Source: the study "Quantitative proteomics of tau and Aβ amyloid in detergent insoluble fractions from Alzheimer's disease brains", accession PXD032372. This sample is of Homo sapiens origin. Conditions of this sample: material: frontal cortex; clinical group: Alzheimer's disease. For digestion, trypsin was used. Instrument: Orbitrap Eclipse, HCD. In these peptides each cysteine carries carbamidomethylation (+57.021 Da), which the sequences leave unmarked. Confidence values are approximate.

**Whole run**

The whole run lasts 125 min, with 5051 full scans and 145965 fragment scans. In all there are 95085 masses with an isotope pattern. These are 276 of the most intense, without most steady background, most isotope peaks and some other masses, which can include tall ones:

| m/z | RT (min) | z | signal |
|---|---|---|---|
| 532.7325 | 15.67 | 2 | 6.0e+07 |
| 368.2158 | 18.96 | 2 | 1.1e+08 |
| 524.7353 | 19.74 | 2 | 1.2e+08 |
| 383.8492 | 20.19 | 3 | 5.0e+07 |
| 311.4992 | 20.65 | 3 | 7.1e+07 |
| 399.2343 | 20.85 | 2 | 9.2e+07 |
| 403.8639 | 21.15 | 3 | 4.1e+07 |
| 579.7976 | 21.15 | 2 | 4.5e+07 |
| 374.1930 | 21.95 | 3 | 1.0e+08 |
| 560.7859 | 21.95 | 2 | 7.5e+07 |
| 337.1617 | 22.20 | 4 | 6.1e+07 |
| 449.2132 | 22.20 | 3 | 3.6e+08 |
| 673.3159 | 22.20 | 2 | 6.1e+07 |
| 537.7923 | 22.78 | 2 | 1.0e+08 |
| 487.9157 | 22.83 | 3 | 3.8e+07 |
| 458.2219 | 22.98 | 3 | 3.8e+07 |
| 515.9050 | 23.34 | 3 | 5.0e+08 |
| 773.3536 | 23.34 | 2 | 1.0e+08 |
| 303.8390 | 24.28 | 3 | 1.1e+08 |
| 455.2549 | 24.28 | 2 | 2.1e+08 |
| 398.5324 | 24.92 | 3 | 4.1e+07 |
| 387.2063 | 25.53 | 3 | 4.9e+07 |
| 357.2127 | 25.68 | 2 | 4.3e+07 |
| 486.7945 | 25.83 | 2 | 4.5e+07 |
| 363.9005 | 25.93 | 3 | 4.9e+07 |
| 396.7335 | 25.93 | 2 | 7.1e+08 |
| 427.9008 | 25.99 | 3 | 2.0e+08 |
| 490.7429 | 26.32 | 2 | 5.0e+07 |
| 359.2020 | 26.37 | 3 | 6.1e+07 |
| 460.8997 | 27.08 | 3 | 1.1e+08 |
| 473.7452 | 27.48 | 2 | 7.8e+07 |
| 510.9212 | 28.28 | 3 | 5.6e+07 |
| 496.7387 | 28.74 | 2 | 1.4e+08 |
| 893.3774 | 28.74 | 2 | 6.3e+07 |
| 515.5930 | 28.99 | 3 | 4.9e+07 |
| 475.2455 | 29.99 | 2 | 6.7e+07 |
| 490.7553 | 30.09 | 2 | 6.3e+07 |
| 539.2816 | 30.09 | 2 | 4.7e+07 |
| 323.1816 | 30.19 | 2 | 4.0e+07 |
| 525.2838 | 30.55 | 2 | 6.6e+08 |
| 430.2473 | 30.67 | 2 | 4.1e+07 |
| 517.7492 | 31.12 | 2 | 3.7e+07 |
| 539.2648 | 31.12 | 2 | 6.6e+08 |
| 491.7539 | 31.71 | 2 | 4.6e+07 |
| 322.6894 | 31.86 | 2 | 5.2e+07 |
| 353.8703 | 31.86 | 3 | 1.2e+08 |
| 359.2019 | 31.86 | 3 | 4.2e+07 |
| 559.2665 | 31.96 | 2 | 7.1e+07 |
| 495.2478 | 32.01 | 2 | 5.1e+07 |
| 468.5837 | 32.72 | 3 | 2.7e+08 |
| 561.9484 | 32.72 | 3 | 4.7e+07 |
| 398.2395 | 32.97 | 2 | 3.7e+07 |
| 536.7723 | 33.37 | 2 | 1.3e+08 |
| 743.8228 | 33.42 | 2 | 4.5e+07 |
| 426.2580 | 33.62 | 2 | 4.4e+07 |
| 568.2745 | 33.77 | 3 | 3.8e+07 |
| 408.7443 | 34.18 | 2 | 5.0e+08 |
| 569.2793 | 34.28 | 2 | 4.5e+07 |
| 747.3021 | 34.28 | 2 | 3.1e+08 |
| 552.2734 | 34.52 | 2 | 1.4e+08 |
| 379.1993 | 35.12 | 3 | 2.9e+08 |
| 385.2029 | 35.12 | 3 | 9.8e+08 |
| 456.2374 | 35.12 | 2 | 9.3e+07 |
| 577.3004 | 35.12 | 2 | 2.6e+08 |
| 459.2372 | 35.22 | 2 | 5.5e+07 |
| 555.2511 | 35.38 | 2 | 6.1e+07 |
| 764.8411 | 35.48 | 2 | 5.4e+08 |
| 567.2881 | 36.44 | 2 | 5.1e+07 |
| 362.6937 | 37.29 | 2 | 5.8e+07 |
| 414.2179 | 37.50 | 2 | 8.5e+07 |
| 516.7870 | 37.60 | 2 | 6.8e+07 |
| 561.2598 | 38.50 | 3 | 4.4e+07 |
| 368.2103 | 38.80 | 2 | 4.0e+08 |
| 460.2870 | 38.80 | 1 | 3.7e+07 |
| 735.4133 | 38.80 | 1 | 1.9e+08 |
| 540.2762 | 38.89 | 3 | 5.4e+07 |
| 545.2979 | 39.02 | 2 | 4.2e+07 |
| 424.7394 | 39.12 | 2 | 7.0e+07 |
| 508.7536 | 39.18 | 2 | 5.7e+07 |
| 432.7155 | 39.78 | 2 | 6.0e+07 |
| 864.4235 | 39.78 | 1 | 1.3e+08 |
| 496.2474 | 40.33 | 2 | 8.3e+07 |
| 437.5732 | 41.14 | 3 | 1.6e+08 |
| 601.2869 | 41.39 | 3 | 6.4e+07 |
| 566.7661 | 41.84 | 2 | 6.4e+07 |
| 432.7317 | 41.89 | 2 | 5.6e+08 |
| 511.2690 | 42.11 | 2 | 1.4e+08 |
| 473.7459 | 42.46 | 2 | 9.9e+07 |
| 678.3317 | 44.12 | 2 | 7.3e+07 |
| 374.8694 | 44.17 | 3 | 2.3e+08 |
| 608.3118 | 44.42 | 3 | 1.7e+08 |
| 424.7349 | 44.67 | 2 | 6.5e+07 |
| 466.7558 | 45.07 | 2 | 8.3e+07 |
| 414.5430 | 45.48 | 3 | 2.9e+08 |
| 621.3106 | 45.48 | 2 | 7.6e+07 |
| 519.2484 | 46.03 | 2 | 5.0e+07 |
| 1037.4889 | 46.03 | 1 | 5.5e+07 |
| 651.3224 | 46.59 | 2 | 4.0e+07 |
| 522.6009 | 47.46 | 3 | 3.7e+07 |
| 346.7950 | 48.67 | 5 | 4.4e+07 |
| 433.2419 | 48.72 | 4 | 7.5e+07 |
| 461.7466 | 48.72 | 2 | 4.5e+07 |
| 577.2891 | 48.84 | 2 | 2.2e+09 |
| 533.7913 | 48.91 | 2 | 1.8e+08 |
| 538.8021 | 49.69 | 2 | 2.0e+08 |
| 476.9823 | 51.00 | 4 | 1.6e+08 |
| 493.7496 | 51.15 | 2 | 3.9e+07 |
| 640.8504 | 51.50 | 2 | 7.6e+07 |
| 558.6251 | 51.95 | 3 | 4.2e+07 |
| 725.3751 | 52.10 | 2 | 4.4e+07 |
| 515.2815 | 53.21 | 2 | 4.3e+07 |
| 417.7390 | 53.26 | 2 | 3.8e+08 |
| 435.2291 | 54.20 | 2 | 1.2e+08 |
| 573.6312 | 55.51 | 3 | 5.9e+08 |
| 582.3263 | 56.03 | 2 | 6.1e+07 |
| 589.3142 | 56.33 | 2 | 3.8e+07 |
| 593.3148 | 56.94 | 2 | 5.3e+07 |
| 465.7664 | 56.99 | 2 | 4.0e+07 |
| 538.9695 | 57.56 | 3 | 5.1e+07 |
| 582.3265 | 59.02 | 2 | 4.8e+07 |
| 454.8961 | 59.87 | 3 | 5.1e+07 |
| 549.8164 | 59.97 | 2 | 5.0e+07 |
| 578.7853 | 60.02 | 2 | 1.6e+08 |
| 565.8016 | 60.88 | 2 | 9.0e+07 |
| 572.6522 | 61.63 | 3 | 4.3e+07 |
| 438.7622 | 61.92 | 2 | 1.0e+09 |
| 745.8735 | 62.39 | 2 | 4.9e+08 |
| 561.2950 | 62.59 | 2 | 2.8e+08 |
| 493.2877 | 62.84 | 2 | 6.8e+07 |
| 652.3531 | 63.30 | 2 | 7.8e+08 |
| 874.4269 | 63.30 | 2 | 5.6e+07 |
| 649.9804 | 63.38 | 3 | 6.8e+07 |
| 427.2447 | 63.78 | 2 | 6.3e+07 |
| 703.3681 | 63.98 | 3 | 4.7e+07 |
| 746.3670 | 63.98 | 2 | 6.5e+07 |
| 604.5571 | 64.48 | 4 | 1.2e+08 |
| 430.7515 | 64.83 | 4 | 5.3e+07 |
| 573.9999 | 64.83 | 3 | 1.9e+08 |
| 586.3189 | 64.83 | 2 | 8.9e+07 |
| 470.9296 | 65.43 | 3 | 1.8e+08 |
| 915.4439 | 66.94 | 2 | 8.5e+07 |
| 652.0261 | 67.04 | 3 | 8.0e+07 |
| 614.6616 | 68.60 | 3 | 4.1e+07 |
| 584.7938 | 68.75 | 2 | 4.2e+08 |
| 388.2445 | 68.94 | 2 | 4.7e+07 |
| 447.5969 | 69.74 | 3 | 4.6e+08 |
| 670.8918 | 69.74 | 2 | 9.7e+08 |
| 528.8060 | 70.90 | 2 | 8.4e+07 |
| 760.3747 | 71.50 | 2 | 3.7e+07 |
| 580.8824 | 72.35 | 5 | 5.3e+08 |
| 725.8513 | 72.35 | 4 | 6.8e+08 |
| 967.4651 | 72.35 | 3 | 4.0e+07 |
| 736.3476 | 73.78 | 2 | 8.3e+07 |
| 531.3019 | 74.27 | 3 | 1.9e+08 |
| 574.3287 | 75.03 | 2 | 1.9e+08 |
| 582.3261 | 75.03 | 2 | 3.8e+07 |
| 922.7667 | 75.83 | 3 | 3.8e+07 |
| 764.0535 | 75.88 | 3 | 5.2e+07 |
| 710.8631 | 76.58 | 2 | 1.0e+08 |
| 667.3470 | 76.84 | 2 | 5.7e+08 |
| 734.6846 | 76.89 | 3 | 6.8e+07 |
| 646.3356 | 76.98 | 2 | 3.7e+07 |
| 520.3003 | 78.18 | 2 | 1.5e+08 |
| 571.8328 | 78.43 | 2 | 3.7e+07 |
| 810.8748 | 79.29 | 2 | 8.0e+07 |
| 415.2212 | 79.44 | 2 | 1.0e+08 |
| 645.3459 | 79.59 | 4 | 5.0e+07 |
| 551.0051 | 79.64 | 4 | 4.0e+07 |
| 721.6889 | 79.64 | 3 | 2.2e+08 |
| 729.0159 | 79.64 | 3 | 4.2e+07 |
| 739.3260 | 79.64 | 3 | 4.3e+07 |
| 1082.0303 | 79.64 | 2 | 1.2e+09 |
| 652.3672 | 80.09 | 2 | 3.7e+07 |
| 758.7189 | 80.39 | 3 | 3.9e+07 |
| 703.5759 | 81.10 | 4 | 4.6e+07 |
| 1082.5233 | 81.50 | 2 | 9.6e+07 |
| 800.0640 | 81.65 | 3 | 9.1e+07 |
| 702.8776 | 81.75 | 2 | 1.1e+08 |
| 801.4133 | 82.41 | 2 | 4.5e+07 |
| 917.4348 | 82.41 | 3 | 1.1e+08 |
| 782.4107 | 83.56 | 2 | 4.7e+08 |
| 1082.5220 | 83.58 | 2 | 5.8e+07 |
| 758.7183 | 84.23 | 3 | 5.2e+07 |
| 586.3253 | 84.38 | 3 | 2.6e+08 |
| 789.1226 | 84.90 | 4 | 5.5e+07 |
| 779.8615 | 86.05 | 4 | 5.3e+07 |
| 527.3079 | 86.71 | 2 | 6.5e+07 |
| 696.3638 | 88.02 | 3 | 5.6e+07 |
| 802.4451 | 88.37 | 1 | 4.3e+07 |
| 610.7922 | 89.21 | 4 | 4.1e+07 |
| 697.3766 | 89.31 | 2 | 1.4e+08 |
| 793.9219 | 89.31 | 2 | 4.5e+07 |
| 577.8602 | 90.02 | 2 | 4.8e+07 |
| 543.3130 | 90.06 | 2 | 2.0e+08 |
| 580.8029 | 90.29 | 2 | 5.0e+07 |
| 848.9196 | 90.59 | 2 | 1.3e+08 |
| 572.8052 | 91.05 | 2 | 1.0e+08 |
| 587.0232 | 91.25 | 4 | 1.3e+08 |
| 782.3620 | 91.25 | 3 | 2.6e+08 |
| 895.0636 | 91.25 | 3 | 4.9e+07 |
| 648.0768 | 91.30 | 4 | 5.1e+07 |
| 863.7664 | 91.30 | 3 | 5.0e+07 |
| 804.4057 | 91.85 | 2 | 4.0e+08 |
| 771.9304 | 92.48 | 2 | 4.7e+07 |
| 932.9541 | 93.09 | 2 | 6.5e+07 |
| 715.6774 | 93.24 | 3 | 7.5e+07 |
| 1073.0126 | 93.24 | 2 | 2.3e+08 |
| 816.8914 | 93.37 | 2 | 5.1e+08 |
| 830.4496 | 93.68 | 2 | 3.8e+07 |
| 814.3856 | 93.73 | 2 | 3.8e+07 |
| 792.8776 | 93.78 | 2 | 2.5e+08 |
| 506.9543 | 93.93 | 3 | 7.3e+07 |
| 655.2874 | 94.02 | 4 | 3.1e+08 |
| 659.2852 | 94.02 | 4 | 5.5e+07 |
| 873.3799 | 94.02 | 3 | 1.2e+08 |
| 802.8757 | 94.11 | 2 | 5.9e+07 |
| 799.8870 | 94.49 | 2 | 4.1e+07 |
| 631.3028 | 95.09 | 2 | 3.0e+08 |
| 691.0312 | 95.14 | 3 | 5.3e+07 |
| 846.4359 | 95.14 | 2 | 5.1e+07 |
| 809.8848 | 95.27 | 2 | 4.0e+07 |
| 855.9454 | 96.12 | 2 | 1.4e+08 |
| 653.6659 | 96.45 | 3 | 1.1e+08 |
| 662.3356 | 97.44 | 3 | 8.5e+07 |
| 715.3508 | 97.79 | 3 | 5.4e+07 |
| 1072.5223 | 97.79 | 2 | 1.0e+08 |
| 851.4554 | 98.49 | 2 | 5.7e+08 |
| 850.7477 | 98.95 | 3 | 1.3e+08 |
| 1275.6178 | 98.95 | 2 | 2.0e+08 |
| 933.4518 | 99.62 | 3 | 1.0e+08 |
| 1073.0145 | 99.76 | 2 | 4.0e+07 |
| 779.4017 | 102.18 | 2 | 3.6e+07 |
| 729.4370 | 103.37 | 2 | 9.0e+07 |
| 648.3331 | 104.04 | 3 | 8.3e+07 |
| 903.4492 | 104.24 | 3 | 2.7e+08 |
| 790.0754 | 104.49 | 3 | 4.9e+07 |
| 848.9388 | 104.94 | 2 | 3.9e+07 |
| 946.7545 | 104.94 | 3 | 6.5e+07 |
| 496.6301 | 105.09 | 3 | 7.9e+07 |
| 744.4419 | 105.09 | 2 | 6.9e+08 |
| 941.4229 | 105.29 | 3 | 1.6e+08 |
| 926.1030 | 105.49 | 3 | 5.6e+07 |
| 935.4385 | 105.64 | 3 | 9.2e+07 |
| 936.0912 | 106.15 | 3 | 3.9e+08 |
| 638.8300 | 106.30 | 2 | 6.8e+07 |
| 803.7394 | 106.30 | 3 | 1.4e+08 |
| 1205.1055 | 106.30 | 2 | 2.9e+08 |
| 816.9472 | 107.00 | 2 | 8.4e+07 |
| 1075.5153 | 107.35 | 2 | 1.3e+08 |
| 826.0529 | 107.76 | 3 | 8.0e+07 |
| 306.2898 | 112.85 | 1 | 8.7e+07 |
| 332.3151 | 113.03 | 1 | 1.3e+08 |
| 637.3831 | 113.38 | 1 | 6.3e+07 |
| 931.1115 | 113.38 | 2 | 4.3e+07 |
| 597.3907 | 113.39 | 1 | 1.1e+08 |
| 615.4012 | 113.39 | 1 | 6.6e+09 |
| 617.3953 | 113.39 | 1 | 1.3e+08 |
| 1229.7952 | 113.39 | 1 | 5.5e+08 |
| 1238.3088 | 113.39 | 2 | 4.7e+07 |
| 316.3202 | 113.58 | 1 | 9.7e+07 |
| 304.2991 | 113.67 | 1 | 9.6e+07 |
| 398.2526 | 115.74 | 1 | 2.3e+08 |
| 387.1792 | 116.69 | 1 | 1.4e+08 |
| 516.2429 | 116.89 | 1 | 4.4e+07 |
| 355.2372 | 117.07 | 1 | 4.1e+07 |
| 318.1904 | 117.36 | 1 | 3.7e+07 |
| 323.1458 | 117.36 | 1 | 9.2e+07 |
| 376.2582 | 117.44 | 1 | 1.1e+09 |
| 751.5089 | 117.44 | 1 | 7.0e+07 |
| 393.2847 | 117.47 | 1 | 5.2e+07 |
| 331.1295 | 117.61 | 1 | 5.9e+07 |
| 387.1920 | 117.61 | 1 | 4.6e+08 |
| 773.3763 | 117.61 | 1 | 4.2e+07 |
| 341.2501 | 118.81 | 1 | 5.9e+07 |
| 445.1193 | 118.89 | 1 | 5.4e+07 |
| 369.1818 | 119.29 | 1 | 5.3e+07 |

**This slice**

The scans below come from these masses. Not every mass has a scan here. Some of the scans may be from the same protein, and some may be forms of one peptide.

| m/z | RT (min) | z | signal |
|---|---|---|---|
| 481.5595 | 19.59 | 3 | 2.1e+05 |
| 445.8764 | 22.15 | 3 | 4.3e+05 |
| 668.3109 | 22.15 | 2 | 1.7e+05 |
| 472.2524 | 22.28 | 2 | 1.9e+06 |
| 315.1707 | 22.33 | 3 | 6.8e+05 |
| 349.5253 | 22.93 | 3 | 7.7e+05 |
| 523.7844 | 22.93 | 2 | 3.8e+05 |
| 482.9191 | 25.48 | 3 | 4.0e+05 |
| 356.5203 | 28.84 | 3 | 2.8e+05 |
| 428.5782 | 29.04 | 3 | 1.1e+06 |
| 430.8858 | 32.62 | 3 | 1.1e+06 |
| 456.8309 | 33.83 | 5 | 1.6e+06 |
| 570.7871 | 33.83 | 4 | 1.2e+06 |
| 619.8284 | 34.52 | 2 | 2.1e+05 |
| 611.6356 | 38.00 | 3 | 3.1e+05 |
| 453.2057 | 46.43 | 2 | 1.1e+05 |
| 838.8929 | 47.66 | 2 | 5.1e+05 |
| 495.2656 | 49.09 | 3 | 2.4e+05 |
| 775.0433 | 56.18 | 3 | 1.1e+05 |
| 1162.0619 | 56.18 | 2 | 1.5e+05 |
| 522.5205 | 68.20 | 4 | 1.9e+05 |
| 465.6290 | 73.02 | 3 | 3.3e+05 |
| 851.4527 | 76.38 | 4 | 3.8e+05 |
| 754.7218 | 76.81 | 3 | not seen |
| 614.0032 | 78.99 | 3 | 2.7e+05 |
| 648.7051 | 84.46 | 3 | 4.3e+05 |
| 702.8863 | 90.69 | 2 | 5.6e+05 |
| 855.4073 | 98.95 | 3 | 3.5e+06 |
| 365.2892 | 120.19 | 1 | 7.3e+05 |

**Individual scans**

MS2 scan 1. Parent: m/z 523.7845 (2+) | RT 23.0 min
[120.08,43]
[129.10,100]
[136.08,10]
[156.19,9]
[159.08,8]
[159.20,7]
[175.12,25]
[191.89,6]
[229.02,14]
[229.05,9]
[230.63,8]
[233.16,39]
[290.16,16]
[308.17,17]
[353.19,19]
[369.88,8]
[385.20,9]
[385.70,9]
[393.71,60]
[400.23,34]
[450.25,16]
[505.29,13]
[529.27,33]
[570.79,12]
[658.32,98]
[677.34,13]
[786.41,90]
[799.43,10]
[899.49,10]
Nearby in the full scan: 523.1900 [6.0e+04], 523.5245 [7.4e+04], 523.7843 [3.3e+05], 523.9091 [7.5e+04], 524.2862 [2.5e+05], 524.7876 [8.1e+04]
Best match: FLKEEPQR (99%)
Identified fragments:
175.12	y1
400.23	y3
529.27	y4
658.32	y5
786.41	y6
393.71	y6++
899.49	y7
450.25	y7++
385.20	y6-NH3++
233.16	a2
120.08	imm(F)

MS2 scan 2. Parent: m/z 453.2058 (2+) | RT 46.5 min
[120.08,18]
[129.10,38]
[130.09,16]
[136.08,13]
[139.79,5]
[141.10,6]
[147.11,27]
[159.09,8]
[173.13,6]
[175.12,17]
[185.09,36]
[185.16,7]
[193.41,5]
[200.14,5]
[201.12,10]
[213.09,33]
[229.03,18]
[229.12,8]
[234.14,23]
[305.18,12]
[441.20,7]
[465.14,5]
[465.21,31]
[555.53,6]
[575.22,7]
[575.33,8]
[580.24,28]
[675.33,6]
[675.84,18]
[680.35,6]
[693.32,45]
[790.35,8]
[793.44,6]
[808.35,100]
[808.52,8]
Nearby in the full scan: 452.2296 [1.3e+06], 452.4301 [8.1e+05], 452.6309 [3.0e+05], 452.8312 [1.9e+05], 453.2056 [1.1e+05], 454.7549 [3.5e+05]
Best match: PDLDCASK (99%)
Identified fragments:
147.11	y1
234.14	y2
305.18	y3
465.21	y4
580.24	y5
693.32	y6
808.35	y7
213.09	b2
441.20	b4
129.10	y1-H2O
130.09	y1-NH3
185.09	a2
201.12	int. DL-CO
229.12	int. DL

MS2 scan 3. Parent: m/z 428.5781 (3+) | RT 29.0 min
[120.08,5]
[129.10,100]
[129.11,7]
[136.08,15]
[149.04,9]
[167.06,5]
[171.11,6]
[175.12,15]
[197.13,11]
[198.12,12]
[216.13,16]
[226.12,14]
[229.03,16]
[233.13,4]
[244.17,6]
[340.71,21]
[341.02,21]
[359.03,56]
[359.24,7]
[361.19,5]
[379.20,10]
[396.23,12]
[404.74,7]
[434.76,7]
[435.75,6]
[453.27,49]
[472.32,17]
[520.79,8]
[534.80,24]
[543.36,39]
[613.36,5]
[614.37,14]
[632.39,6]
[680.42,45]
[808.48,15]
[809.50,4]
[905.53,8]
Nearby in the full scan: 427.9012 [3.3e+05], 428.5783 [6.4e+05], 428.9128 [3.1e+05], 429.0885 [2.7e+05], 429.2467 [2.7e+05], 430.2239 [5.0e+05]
Best match: SKYPQHALALR (99%)
Identified fragments:
175.12	y1
359.24	y3
472.32	y4
543.36	y5
680.42	y6
340.71	y6++
808.48	y7
404.74	y7++
905.53	y8
453.27	y8++
534.80	y9++
216.13	b2
379.20	b3
396.23	y7-NH3++
198.12	b2-H2O
361.19	b3-H2O
226.12	int. PQ
129.11	imm(R)
136.08	imm(Y)

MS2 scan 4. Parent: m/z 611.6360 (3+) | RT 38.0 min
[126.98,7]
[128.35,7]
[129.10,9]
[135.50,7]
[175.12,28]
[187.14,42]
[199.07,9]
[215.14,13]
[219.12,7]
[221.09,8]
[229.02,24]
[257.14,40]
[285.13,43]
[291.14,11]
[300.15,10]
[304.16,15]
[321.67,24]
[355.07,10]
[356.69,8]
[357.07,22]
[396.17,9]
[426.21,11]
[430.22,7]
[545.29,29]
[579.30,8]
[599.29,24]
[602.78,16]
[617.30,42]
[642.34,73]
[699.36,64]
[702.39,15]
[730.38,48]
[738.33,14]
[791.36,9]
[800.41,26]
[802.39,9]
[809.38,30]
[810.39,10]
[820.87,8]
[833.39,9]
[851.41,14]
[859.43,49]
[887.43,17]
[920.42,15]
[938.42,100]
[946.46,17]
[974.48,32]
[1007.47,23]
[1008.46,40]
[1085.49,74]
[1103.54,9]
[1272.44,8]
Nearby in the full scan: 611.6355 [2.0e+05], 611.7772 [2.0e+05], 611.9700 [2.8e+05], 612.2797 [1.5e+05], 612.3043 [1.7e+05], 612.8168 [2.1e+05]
Best match: RASQSSLESSTGPPCIR (99%)
Identified fragments:
175.12	y1
545.29	y4
642.34	y5
321.67	y5++
699.36	y6
800.41	y7
887.43	y8
974.48	y9
617.30	b6
730.38	b7
859.43	b8
430.22	b8++
946.46	b9
1085.49	y10-H2O
426.21	b4-NH3
599.29	b6-H2O
300.15	b6-H2O++
356.69	b7-H2O++
702.39	a7

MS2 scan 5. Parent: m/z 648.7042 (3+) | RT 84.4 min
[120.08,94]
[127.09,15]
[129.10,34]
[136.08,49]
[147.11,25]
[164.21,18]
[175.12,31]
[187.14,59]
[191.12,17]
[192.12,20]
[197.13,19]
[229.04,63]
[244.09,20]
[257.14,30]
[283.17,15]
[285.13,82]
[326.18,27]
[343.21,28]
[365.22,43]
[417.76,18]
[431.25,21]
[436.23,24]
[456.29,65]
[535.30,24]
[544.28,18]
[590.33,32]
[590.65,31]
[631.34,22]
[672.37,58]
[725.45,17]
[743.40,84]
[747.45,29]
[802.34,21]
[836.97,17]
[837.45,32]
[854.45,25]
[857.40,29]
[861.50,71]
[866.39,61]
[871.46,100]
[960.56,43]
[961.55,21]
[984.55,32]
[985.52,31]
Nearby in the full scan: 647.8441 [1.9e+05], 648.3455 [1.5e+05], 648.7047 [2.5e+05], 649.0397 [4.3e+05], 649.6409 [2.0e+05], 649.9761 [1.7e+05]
Best match: VGHQLIVNVLQATDLPAR (99%)
Identified fragments:
175.12	y1
343.21	y3
456.29	y4
672.37	y6
743.40	y7
871.46	y8
984.55	y9
535.30	b5
747.45	b7
861.50	b8
431.25	b8++
960.56	b9
326.18	y3-NH3
590.33	y11-H2O++
129.10	a2
436.23	int. GHQL

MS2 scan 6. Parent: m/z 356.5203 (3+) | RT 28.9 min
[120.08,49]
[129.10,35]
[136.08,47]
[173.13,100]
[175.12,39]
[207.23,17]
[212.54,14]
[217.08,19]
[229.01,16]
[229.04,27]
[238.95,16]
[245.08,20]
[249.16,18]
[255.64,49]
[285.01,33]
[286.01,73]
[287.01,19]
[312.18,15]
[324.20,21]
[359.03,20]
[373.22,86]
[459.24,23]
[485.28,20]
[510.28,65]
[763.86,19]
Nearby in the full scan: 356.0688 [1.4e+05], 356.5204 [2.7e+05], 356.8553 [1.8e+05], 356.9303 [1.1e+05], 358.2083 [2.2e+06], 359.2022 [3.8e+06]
Best match: SLDEIHPTR (99%)
Identified fragments:
175.12	y1
373.22	y3
510.28	y4
255.64	y4++
312.18	y5++
173.13	a2
217.08	int. DE-CO
245.08	int. DE

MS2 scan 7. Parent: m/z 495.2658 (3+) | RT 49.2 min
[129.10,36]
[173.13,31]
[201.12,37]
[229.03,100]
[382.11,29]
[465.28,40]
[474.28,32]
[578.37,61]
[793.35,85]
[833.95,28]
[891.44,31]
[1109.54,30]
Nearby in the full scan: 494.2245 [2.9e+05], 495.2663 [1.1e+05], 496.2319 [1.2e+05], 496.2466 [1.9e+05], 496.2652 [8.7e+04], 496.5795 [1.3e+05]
Best match: KAPPALIDECIEK (90%)
Identified fragments:
793.35	y6
465.28	b5
578.37	b6
129.10	y1-H2O

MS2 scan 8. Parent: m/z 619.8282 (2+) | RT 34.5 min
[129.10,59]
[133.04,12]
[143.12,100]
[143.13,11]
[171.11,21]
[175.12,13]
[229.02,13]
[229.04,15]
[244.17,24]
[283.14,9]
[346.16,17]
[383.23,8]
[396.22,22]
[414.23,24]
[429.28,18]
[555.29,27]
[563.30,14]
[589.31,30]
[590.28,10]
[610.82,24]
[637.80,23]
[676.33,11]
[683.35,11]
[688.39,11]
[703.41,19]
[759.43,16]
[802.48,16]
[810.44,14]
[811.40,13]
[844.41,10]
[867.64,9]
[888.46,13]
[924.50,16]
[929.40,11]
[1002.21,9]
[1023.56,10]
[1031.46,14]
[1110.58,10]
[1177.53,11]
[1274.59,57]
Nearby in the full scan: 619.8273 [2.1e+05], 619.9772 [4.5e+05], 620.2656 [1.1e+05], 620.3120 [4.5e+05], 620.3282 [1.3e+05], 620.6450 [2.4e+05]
Best match: QSVIQQPAPDR (99%)
Identified fragments:
175.12	y1
555.29	y5
683.35	y6
811.40	y7
924.50	y8
1023.56	y9
1110.58	y10
610.82	prec-H2O++
Apparently also in the isolation window: AVGDKLPECEAVCGKPK/3 at m/z 619.98, with b2 171.11, y2 244.17, y4 429.28, y6 688.39, b8 810.44, y8 888.46, y10 1177.53, y11 1274.59

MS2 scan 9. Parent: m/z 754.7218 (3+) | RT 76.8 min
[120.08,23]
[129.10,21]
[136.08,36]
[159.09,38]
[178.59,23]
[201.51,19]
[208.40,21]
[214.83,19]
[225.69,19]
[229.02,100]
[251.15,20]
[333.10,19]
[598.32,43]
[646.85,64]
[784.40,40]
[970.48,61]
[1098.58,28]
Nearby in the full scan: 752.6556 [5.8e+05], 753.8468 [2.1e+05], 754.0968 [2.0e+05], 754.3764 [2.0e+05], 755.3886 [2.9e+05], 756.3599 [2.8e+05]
Best match: RQVDEGVWPPPNN[+0.9840]LLSQSPK (25%); else RQVDEGVWPPPN[+0.9840]NLLSQSPK (25%); else RQVDEGVWPPPNNLLSQ[+0.9840]SPK (5%); else another sequence or form (45%)
Too few site-determining ions to place the modification firmly.
Identified fragments for the first candidate:
1098.58	y10
598.32	y11++
646.85	y12++
784.40	b7
970.48	b8
129.10	y1-H2O
159.09	imm(W)

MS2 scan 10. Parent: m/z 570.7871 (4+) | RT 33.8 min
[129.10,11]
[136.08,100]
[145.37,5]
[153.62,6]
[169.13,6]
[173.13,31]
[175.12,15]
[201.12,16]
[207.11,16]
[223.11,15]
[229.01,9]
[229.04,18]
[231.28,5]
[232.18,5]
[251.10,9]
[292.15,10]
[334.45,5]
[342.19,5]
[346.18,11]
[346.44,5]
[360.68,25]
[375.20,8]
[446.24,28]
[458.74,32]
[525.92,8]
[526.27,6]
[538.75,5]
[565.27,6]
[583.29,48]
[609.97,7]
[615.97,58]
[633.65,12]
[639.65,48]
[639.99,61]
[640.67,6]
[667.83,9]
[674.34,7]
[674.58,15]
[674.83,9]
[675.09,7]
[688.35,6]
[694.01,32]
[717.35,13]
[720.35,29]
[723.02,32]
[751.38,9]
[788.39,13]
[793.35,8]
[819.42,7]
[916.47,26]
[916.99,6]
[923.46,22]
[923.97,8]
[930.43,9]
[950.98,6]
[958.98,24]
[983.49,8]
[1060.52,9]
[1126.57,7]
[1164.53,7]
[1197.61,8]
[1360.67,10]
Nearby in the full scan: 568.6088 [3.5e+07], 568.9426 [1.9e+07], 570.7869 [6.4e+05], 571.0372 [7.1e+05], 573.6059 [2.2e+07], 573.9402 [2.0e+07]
Best match: LSYAGGRPPSYAGSPVHHAAER (99%)
Identified fragments:
175.12	y1
375.20	y3
446.24	y4
583.29	y5
292.15	y5++
720.35	y6
360.68	y6++
819.42	y7
916.47	y8
458.74	y8++
1060.52	y10
788.39	y15++
525.92	y15+++
923.46	y18++
615.97	y18+++
958.98	y19++
639.65	y19+++
694.01	y20+++
723.02	y21+++
201.12	b2
346.18	b3-H2O
173.13	a2
223.11	int. SY-CO
251.10	int. SY
342.19	int. AGGR
136.08	imm(Y)
639.99	y19+++ M+1

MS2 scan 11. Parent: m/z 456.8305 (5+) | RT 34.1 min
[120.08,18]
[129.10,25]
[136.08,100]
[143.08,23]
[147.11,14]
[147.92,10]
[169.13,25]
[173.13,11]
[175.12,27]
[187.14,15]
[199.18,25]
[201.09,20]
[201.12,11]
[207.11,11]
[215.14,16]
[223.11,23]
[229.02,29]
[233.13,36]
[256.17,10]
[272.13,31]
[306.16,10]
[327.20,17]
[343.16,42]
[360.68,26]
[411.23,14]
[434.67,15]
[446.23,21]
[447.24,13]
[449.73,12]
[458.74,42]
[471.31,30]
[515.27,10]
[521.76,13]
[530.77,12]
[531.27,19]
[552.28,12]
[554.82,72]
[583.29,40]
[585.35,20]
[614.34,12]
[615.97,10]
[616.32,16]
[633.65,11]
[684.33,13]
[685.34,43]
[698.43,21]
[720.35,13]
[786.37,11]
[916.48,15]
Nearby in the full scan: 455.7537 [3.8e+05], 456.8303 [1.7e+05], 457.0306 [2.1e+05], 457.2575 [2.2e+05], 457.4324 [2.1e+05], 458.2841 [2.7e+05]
The same neutral mass as scan 10, in a different charge state and at about the same time. Recurring here: scan 10's y1, y4, y5, y6, y6++, y8, y8++ and y18+++.
Best match: LSYAGGRPPSYAGSPVHHAAER (90%)
Identified fragments:
175.12	y1
446.23	y4
583.29	y5
720.35	y6
360.68	y6++
916.48	y8
458.74	y8++
306.16	y8+++
530.77	y10++
615.97	y18+++
201.12	b2
449.73	y8-H2O++
521.76	y10-H2O++
173.13	a2
272.13	int. AAE
136.08	imm(Y)

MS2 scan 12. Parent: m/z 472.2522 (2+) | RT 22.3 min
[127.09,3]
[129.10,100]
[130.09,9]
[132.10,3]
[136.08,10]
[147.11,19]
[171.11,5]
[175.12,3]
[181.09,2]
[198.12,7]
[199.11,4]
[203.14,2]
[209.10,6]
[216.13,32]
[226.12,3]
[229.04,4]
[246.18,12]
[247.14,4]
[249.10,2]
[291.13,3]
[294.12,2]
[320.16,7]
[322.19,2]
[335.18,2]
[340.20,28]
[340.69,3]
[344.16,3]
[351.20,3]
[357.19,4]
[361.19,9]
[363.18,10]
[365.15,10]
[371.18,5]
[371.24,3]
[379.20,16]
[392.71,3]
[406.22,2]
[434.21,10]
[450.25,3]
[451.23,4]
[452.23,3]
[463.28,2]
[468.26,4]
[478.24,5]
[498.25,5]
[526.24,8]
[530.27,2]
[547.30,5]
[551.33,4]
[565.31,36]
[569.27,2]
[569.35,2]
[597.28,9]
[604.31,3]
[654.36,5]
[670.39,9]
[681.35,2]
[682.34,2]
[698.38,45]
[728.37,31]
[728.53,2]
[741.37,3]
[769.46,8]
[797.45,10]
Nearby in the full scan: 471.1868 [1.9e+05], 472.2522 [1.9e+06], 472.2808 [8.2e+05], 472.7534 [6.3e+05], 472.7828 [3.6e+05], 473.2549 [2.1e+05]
Against scan 3, this peptide measures about 340.22 Da lighter. Recurring here: that scan's b2 and b3. Shifted by that mass: scan 3's y4 to 132.10 (y1 here), y5 to 203.14 (y2 here), y6 to 340.20 (y3 here), y7 to 468.26 (y4 here), y8 to 565.31 (y5 here).
Best match: SKYPQHAL (99%)
Identified fragments:
132.10	y1
203.14	y2
340.20	y3
468.26	y4
565.31	y5
728.37	y6
216.13	b2
379.20	b3
604.31	b5
741.37	b6
371.18	b6++
322.19	y3-H2O
450.25	y4-H2O
451.23	y4-NH3
226.12	y4-NH3++
198.12	b2-H2O
199.11	b2-NH3
361.19	b3-H2O
351.20	a3
363.18	int. PQH
434.21	int. PQHA
526.24	int. YPQH
136.08	imm(Y)

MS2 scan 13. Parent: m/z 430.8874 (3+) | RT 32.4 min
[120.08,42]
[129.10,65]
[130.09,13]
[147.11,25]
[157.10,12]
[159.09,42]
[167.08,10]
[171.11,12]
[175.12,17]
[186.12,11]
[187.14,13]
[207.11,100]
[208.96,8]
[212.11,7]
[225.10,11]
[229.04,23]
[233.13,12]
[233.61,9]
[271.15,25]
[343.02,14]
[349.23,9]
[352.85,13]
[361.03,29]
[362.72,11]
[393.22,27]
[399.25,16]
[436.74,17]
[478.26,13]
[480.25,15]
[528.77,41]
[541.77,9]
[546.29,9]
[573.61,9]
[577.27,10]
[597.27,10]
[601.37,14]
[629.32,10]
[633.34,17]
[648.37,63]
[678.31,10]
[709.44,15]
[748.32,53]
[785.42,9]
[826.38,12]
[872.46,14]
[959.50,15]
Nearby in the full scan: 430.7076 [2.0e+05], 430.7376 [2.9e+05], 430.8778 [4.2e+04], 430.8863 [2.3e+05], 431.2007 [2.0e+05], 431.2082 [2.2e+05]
Best match: SFPSSHGLTTTR (99%)
Identified fragments:
175.12	y1
478.26	y4
648.37	y6
785.42	y7
393.22	y7++
872.46	y8
436.74	y8++
959.50	y9
480.25	y9++
528.77	y10++
352.85	y10+++
207.11	a2
120.08	imm(F)

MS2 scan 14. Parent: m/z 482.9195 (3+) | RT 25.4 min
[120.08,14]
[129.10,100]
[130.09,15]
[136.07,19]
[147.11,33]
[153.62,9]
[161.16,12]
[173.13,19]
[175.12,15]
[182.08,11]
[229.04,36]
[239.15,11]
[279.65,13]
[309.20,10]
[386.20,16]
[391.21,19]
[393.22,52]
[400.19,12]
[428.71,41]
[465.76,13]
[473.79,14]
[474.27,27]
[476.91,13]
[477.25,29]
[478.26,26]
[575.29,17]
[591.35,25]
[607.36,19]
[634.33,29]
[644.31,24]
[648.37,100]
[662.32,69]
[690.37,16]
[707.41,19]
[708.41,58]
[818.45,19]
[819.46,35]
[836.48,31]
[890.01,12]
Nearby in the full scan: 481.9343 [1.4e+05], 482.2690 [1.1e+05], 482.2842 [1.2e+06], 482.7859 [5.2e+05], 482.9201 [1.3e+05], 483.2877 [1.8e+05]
Compared with scan 13, this peptide measures about 156.10 Da heavier. The peaks in common include scan 13's y1, y4, y6 and y7++.
Best match: RSFPSSHGLTTTR (99%)
Identified fragments:
175.12	y1
478.26	y4
591.35	y5
648.37	y6
393.22	y7++
391.21	b3
575.29	b5
662.32	b6
400.19	b7++
428.71	b8++
644.31	b6-H2O
634.33	a6
476.91	prec-H2O+++
477.25	prec-NH3+++
120.08	imm(F)

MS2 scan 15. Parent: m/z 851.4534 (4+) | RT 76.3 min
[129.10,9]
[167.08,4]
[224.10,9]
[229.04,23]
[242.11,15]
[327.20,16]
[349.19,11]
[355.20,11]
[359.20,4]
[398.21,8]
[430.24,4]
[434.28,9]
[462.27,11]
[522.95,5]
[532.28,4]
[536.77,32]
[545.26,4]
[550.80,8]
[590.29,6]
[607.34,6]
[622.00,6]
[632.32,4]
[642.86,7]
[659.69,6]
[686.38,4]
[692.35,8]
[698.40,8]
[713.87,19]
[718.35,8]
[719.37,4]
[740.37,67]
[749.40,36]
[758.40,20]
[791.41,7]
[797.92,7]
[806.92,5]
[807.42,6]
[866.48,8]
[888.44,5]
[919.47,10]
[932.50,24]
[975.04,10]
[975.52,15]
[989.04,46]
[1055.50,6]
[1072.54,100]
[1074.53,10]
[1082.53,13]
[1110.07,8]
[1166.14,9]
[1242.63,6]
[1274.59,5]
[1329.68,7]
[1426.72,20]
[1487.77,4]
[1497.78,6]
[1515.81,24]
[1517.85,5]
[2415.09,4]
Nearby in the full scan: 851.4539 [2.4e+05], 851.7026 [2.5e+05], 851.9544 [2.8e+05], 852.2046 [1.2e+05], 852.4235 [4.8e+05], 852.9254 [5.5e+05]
Best match: RLNNLSPAPHLASGSPPPGLPSGLPSGLQSGSPSR (99%)
Identified fragments:
359.20	y3
590.29	y6
718.35	y7
888.44	y9
1072.54	y11
536.77	y11++
1242.63	y13
1329.68	y14
1426.72	y15
713.87	y15++
698.40	b6
866.48	b8
550.80	b10++
607.34	b11++
642.86	b12++
686.38	b13++
1515.81	b15
758.40	b15++
806.92	b16++
932.50	b19++
622.00	b19+++
989.04	b20++
659.69	b20+++
1166.14	b24++
1055.50	y11-NH3
1497.78	b15-H2O
749.40	b15-H2O++
797.92	b16-H2O++
224.10	int. GSP-H2O
242.11	int. GSP
349.19	int. PPPG
355.20	int. GLPS
462.27	int. PPPGL
807.42	b16++ M+1

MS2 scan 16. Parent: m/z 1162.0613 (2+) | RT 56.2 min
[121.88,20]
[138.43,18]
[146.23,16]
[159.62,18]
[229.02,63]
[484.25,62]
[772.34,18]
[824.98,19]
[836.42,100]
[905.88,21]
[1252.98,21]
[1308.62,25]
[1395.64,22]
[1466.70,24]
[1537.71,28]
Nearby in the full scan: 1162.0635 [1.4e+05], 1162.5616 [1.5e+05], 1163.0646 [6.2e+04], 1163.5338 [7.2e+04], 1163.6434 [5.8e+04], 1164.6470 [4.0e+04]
Best match: SQTPLSTAAASSQDAAPPSAPPDR (90%)
Identified fragments:
484.25	y4
836.42	y8
1308.62	y13
1395.64	y14
1466.70	y15
1537.71	y16

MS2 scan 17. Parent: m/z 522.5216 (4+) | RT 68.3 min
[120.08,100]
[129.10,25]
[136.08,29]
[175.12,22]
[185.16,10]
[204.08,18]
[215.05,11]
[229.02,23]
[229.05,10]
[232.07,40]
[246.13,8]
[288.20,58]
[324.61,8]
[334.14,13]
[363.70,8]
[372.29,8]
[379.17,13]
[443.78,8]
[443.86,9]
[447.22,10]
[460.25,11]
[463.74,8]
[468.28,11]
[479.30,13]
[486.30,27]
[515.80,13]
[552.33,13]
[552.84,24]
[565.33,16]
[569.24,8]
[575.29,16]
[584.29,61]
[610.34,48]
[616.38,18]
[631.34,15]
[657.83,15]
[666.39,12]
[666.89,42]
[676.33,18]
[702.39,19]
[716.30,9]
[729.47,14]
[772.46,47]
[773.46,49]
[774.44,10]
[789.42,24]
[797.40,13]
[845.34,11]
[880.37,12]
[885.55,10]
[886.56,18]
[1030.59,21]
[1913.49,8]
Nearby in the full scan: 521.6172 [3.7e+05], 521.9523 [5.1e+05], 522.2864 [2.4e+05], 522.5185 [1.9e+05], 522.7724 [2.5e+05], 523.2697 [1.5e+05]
Best match: KEPLYAAFPGSHLTN[+0.9840]GDLR (98%)
Identified fragments:
175.12	y1
288.20	y2
460.25	y4
575.29	y5
676.33	y6
789.42	y7
463.74	y8++
584.29	y11++
657.83	y12++
468.28	b4
631.34	b5
702.39	b6
379.17	int. PGSH
120.08	imm(F)
136.08	imm(Y)

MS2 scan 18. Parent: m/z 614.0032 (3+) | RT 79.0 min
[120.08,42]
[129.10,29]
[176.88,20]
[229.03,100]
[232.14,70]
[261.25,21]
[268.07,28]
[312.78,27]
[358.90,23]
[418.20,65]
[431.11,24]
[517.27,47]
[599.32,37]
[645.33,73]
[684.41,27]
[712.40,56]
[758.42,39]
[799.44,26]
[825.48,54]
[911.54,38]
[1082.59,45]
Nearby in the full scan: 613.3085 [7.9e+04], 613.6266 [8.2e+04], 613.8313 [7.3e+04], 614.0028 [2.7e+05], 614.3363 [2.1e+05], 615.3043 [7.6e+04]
Best match: KQNLDLLEQLQVAN[+0.9840]GR (98%)
Identified fragments:
232.14	y2
418.20	y4
517.27	y5
645.33	y6
758.42	y7
599.32	b5
712.40	b6
825.48	b7
1082.59	b9
684.41	a6

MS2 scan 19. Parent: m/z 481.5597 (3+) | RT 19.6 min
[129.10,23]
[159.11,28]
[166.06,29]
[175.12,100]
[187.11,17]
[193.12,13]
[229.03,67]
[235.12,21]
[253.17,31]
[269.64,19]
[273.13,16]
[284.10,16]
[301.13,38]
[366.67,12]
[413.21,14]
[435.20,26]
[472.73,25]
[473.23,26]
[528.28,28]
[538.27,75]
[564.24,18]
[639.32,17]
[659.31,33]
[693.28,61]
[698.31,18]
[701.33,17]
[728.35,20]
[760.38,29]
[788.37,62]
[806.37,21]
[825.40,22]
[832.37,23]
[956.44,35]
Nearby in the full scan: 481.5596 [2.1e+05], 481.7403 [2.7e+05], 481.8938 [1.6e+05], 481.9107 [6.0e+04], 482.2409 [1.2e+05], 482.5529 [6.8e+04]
Best match: YHSVSTETPHER (99%)
Identified fragments:
175.12	y1
538.27	y4
269.64	y4++
639.32	y5
435.20	y7++
956.44	y8
301.13	b2
273.13	a2

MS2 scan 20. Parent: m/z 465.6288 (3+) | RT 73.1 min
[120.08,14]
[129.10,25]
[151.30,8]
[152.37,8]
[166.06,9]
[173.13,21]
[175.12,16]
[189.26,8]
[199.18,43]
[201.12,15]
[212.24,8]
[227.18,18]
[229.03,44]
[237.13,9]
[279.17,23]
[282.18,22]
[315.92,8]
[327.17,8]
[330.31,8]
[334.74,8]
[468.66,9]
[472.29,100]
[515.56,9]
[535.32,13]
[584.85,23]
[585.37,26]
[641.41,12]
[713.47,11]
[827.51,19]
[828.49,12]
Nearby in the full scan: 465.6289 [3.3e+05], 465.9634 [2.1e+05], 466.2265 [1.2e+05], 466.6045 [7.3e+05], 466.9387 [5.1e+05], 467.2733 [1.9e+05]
Best match: LLVELNKIPTVR (99%)
Identified fragments:
175.12	y1
472.29	y4
585.37	y5
713.47	y6
827.51	y7
535.32	y9++
584.85	y10++
641.41	y11++
227.18	b2
199.18	a2
173.13	int. TV-CO
201.12	int. TV

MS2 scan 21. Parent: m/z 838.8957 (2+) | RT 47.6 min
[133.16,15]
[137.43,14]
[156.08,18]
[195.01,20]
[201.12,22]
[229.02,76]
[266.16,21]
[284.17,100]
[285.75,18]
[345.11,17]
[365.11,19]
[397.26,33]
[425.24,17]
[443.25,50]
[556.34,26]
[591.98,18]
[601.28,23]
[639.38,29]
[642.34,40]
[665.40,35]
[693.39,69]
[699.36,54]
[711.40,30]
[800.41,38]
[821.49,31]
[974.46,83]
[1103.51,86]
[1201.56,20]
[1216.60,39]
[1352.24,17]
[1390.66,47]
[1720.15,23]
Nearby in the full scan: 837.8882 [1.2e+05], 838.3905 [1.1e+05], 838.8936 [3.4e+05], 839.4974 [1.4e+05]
Relative to scan 4, the neutral mass is about 156.11 Da lighter. Recurring here: scan 4's y5, y6, y7 and y9.
Best match: ASQSSLESSTGPPCIR (90%)
Identified fragments:
642.34	y5
699.36	y6
800.41	y7
974.46	y9
1103.51	y10
1216.60	y11
1390.66	y13

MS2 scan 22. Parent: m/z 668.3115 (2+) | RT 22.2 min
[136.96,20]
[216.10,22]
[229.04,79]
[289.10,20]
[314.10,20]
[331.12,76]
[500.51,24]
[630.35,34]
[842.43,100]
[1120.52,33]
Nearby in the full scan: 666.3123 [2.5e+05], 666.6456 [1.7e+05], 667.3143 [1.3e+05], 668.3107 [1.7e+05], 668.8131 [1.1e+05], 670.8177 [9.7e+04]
Best match: SQDYPDTPEKR (90%)
Identified fragments:
630.35	y5
842.43	y7
1120.52	y9
216.10	b2
331.12	b3
314.10	b3-NH3

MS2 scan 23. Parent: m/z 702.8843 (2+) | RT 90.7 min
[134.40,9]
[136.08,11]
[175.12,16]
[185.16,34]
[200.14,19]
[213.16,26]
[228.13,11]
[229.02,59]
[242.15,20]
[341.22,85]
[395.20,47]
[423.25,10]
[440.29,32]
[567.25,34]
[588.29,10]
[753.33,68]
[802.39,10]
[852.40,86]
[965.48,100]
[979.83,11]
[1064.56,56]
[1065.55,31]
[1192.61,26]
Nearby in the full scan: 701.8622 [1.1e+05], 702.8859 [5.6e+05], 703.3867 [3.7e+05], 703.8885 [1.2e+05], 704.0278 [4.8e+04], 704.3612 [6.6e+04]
Best match: VLQVIVWGDYGR (99%)
Identified fragments:
175.12	y1
395.20	y3
567.25	y5
753.33	y6
852.40	y7
965.48	y8
1064.56	y9
1192.61	y10
213.16	b2
341.22	b3
440.29	b4
588.29	y10-NH3++
423.25	b4-NH3
185.16	a2
200.14	int. QV-CO
228.13	int. QV
242.15	int. LQ
136.08	imm(Y)

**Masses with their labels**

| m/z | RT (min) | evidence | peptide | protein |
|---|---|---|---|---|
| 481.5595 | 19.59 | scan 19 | YHSVSTETPHER | TBC1D1 |
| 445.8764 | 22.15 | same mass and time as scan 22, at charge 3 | SQDYPDTPEKR | RIMS1 |
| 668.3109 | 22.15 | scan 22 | SQDYPDTPEKR | RIMS1 |
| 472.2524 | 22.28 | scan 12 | SKYPQHAL | SRCIN1 |
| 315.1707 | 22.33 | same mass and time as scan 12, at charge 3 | SKYPQHAL | SRCIN1 |
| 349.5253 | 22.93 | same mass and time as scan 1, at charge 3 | FLKEEPQR | SRCIN1 |
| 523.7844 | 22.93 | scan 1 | FLKEEPQR | SRCIN1 |
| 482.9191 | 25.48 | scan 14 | RSFPSSHGLTTTR | SRCIN1 |
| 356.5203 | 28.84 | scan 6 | SLDEIHPTR | RIMS1 |
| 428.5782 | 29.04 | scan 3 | SKYPQHALALR | SRCIN1 |
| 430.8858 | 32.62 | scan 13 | SFPSSHGLTTTR | SRCIN1 |
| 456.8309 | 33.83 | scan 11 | LSYAGGRPPSYAGSPVHHAAER | SRCIN1 |
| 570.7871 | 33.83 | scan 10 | LSYAGGRPPSYAGSPVHHAAER | SRCIN1 |
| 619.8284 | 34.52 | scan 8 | QSVIQQPAPDR | ZSCAN18 |
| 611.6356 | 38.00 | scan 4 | RASQSSLESSTGPPCIR | RIMS1 |
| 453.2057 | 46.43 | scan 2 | PDLDCASK | SRCIN1 |
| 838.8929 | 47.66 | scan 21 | ASQSSLESSTGPPCIR | RIMS1 |
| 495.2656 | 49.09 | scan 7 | KAPPALIDECIEK | TBC1D1 |
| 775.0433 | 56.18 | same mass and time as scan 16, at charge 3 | SQTPLSTAAASSQDAAPPSAPPDR | RIMS1 |
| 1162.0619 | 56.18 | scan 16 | SQTPLSTAAASSQDAAPPSAPPDR | RIMS1 |
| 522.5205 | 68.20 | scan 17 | KEPLYAAFPGSHLTN[+0.9840]GDLR | SRCIN1 |
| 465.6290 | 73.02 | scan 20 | LLVELNKIPTVR | PREX1 |
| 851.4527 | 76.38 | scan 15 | RLNNLSPAPHLASGSPPPGLPSGLPSGLQSGSPSR | SRCIN1 |
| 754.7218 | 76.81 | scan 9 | RQVDEGVWPPPNN[+0.9840]LLSQSPK (only a guess) | SRCIN1, if the peptide is right |
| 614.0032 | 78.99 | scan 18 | KQNLDLLEQLQVAN[+0.9840]GR | TBC1D1 |
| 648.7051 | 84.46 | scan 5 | VGHQLIVNVLQATDLPAR | RIMS1 |
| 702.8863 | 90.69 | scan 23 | VLQVIVWGDYGR | RIMS1 (or a close relative) |
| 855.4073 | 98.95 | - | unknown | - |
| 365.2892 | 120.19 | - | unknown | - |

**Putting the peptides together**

- Scans 1, 2, 3, 10, 11, 12, 13, 14, 15 and 17: 9 peptides of SRC kinase signaling inhibitor 1 (SRCIN1, Q9C0H9). These scans cover residues 89-99, 260-278, 293-327, 330-351, 800-807, 946-953 and 1011-1023 of its 1183 residues. Scan 9 may belong here too.
- Scans 4, 5, 6, 16, 21, 22 and 23: 7 peptides of Regulating synaptic membrane exocytosis protein 1 (RIMS1, Q86UR5). These scans cover residues 218-241, 324-334, 755-772, 977-985, 1618-1629 and 1675-1691 of its 1692 residues. 1 of the peptides could also come from a close relative.
- Scans 7, 18 and 19: 3 peptides of TBC1 domain family member 1 (TBC1D1, Q86TI0). These scans cover residues 187-199, 625-636 and 1092-1107 of its 1168 residues.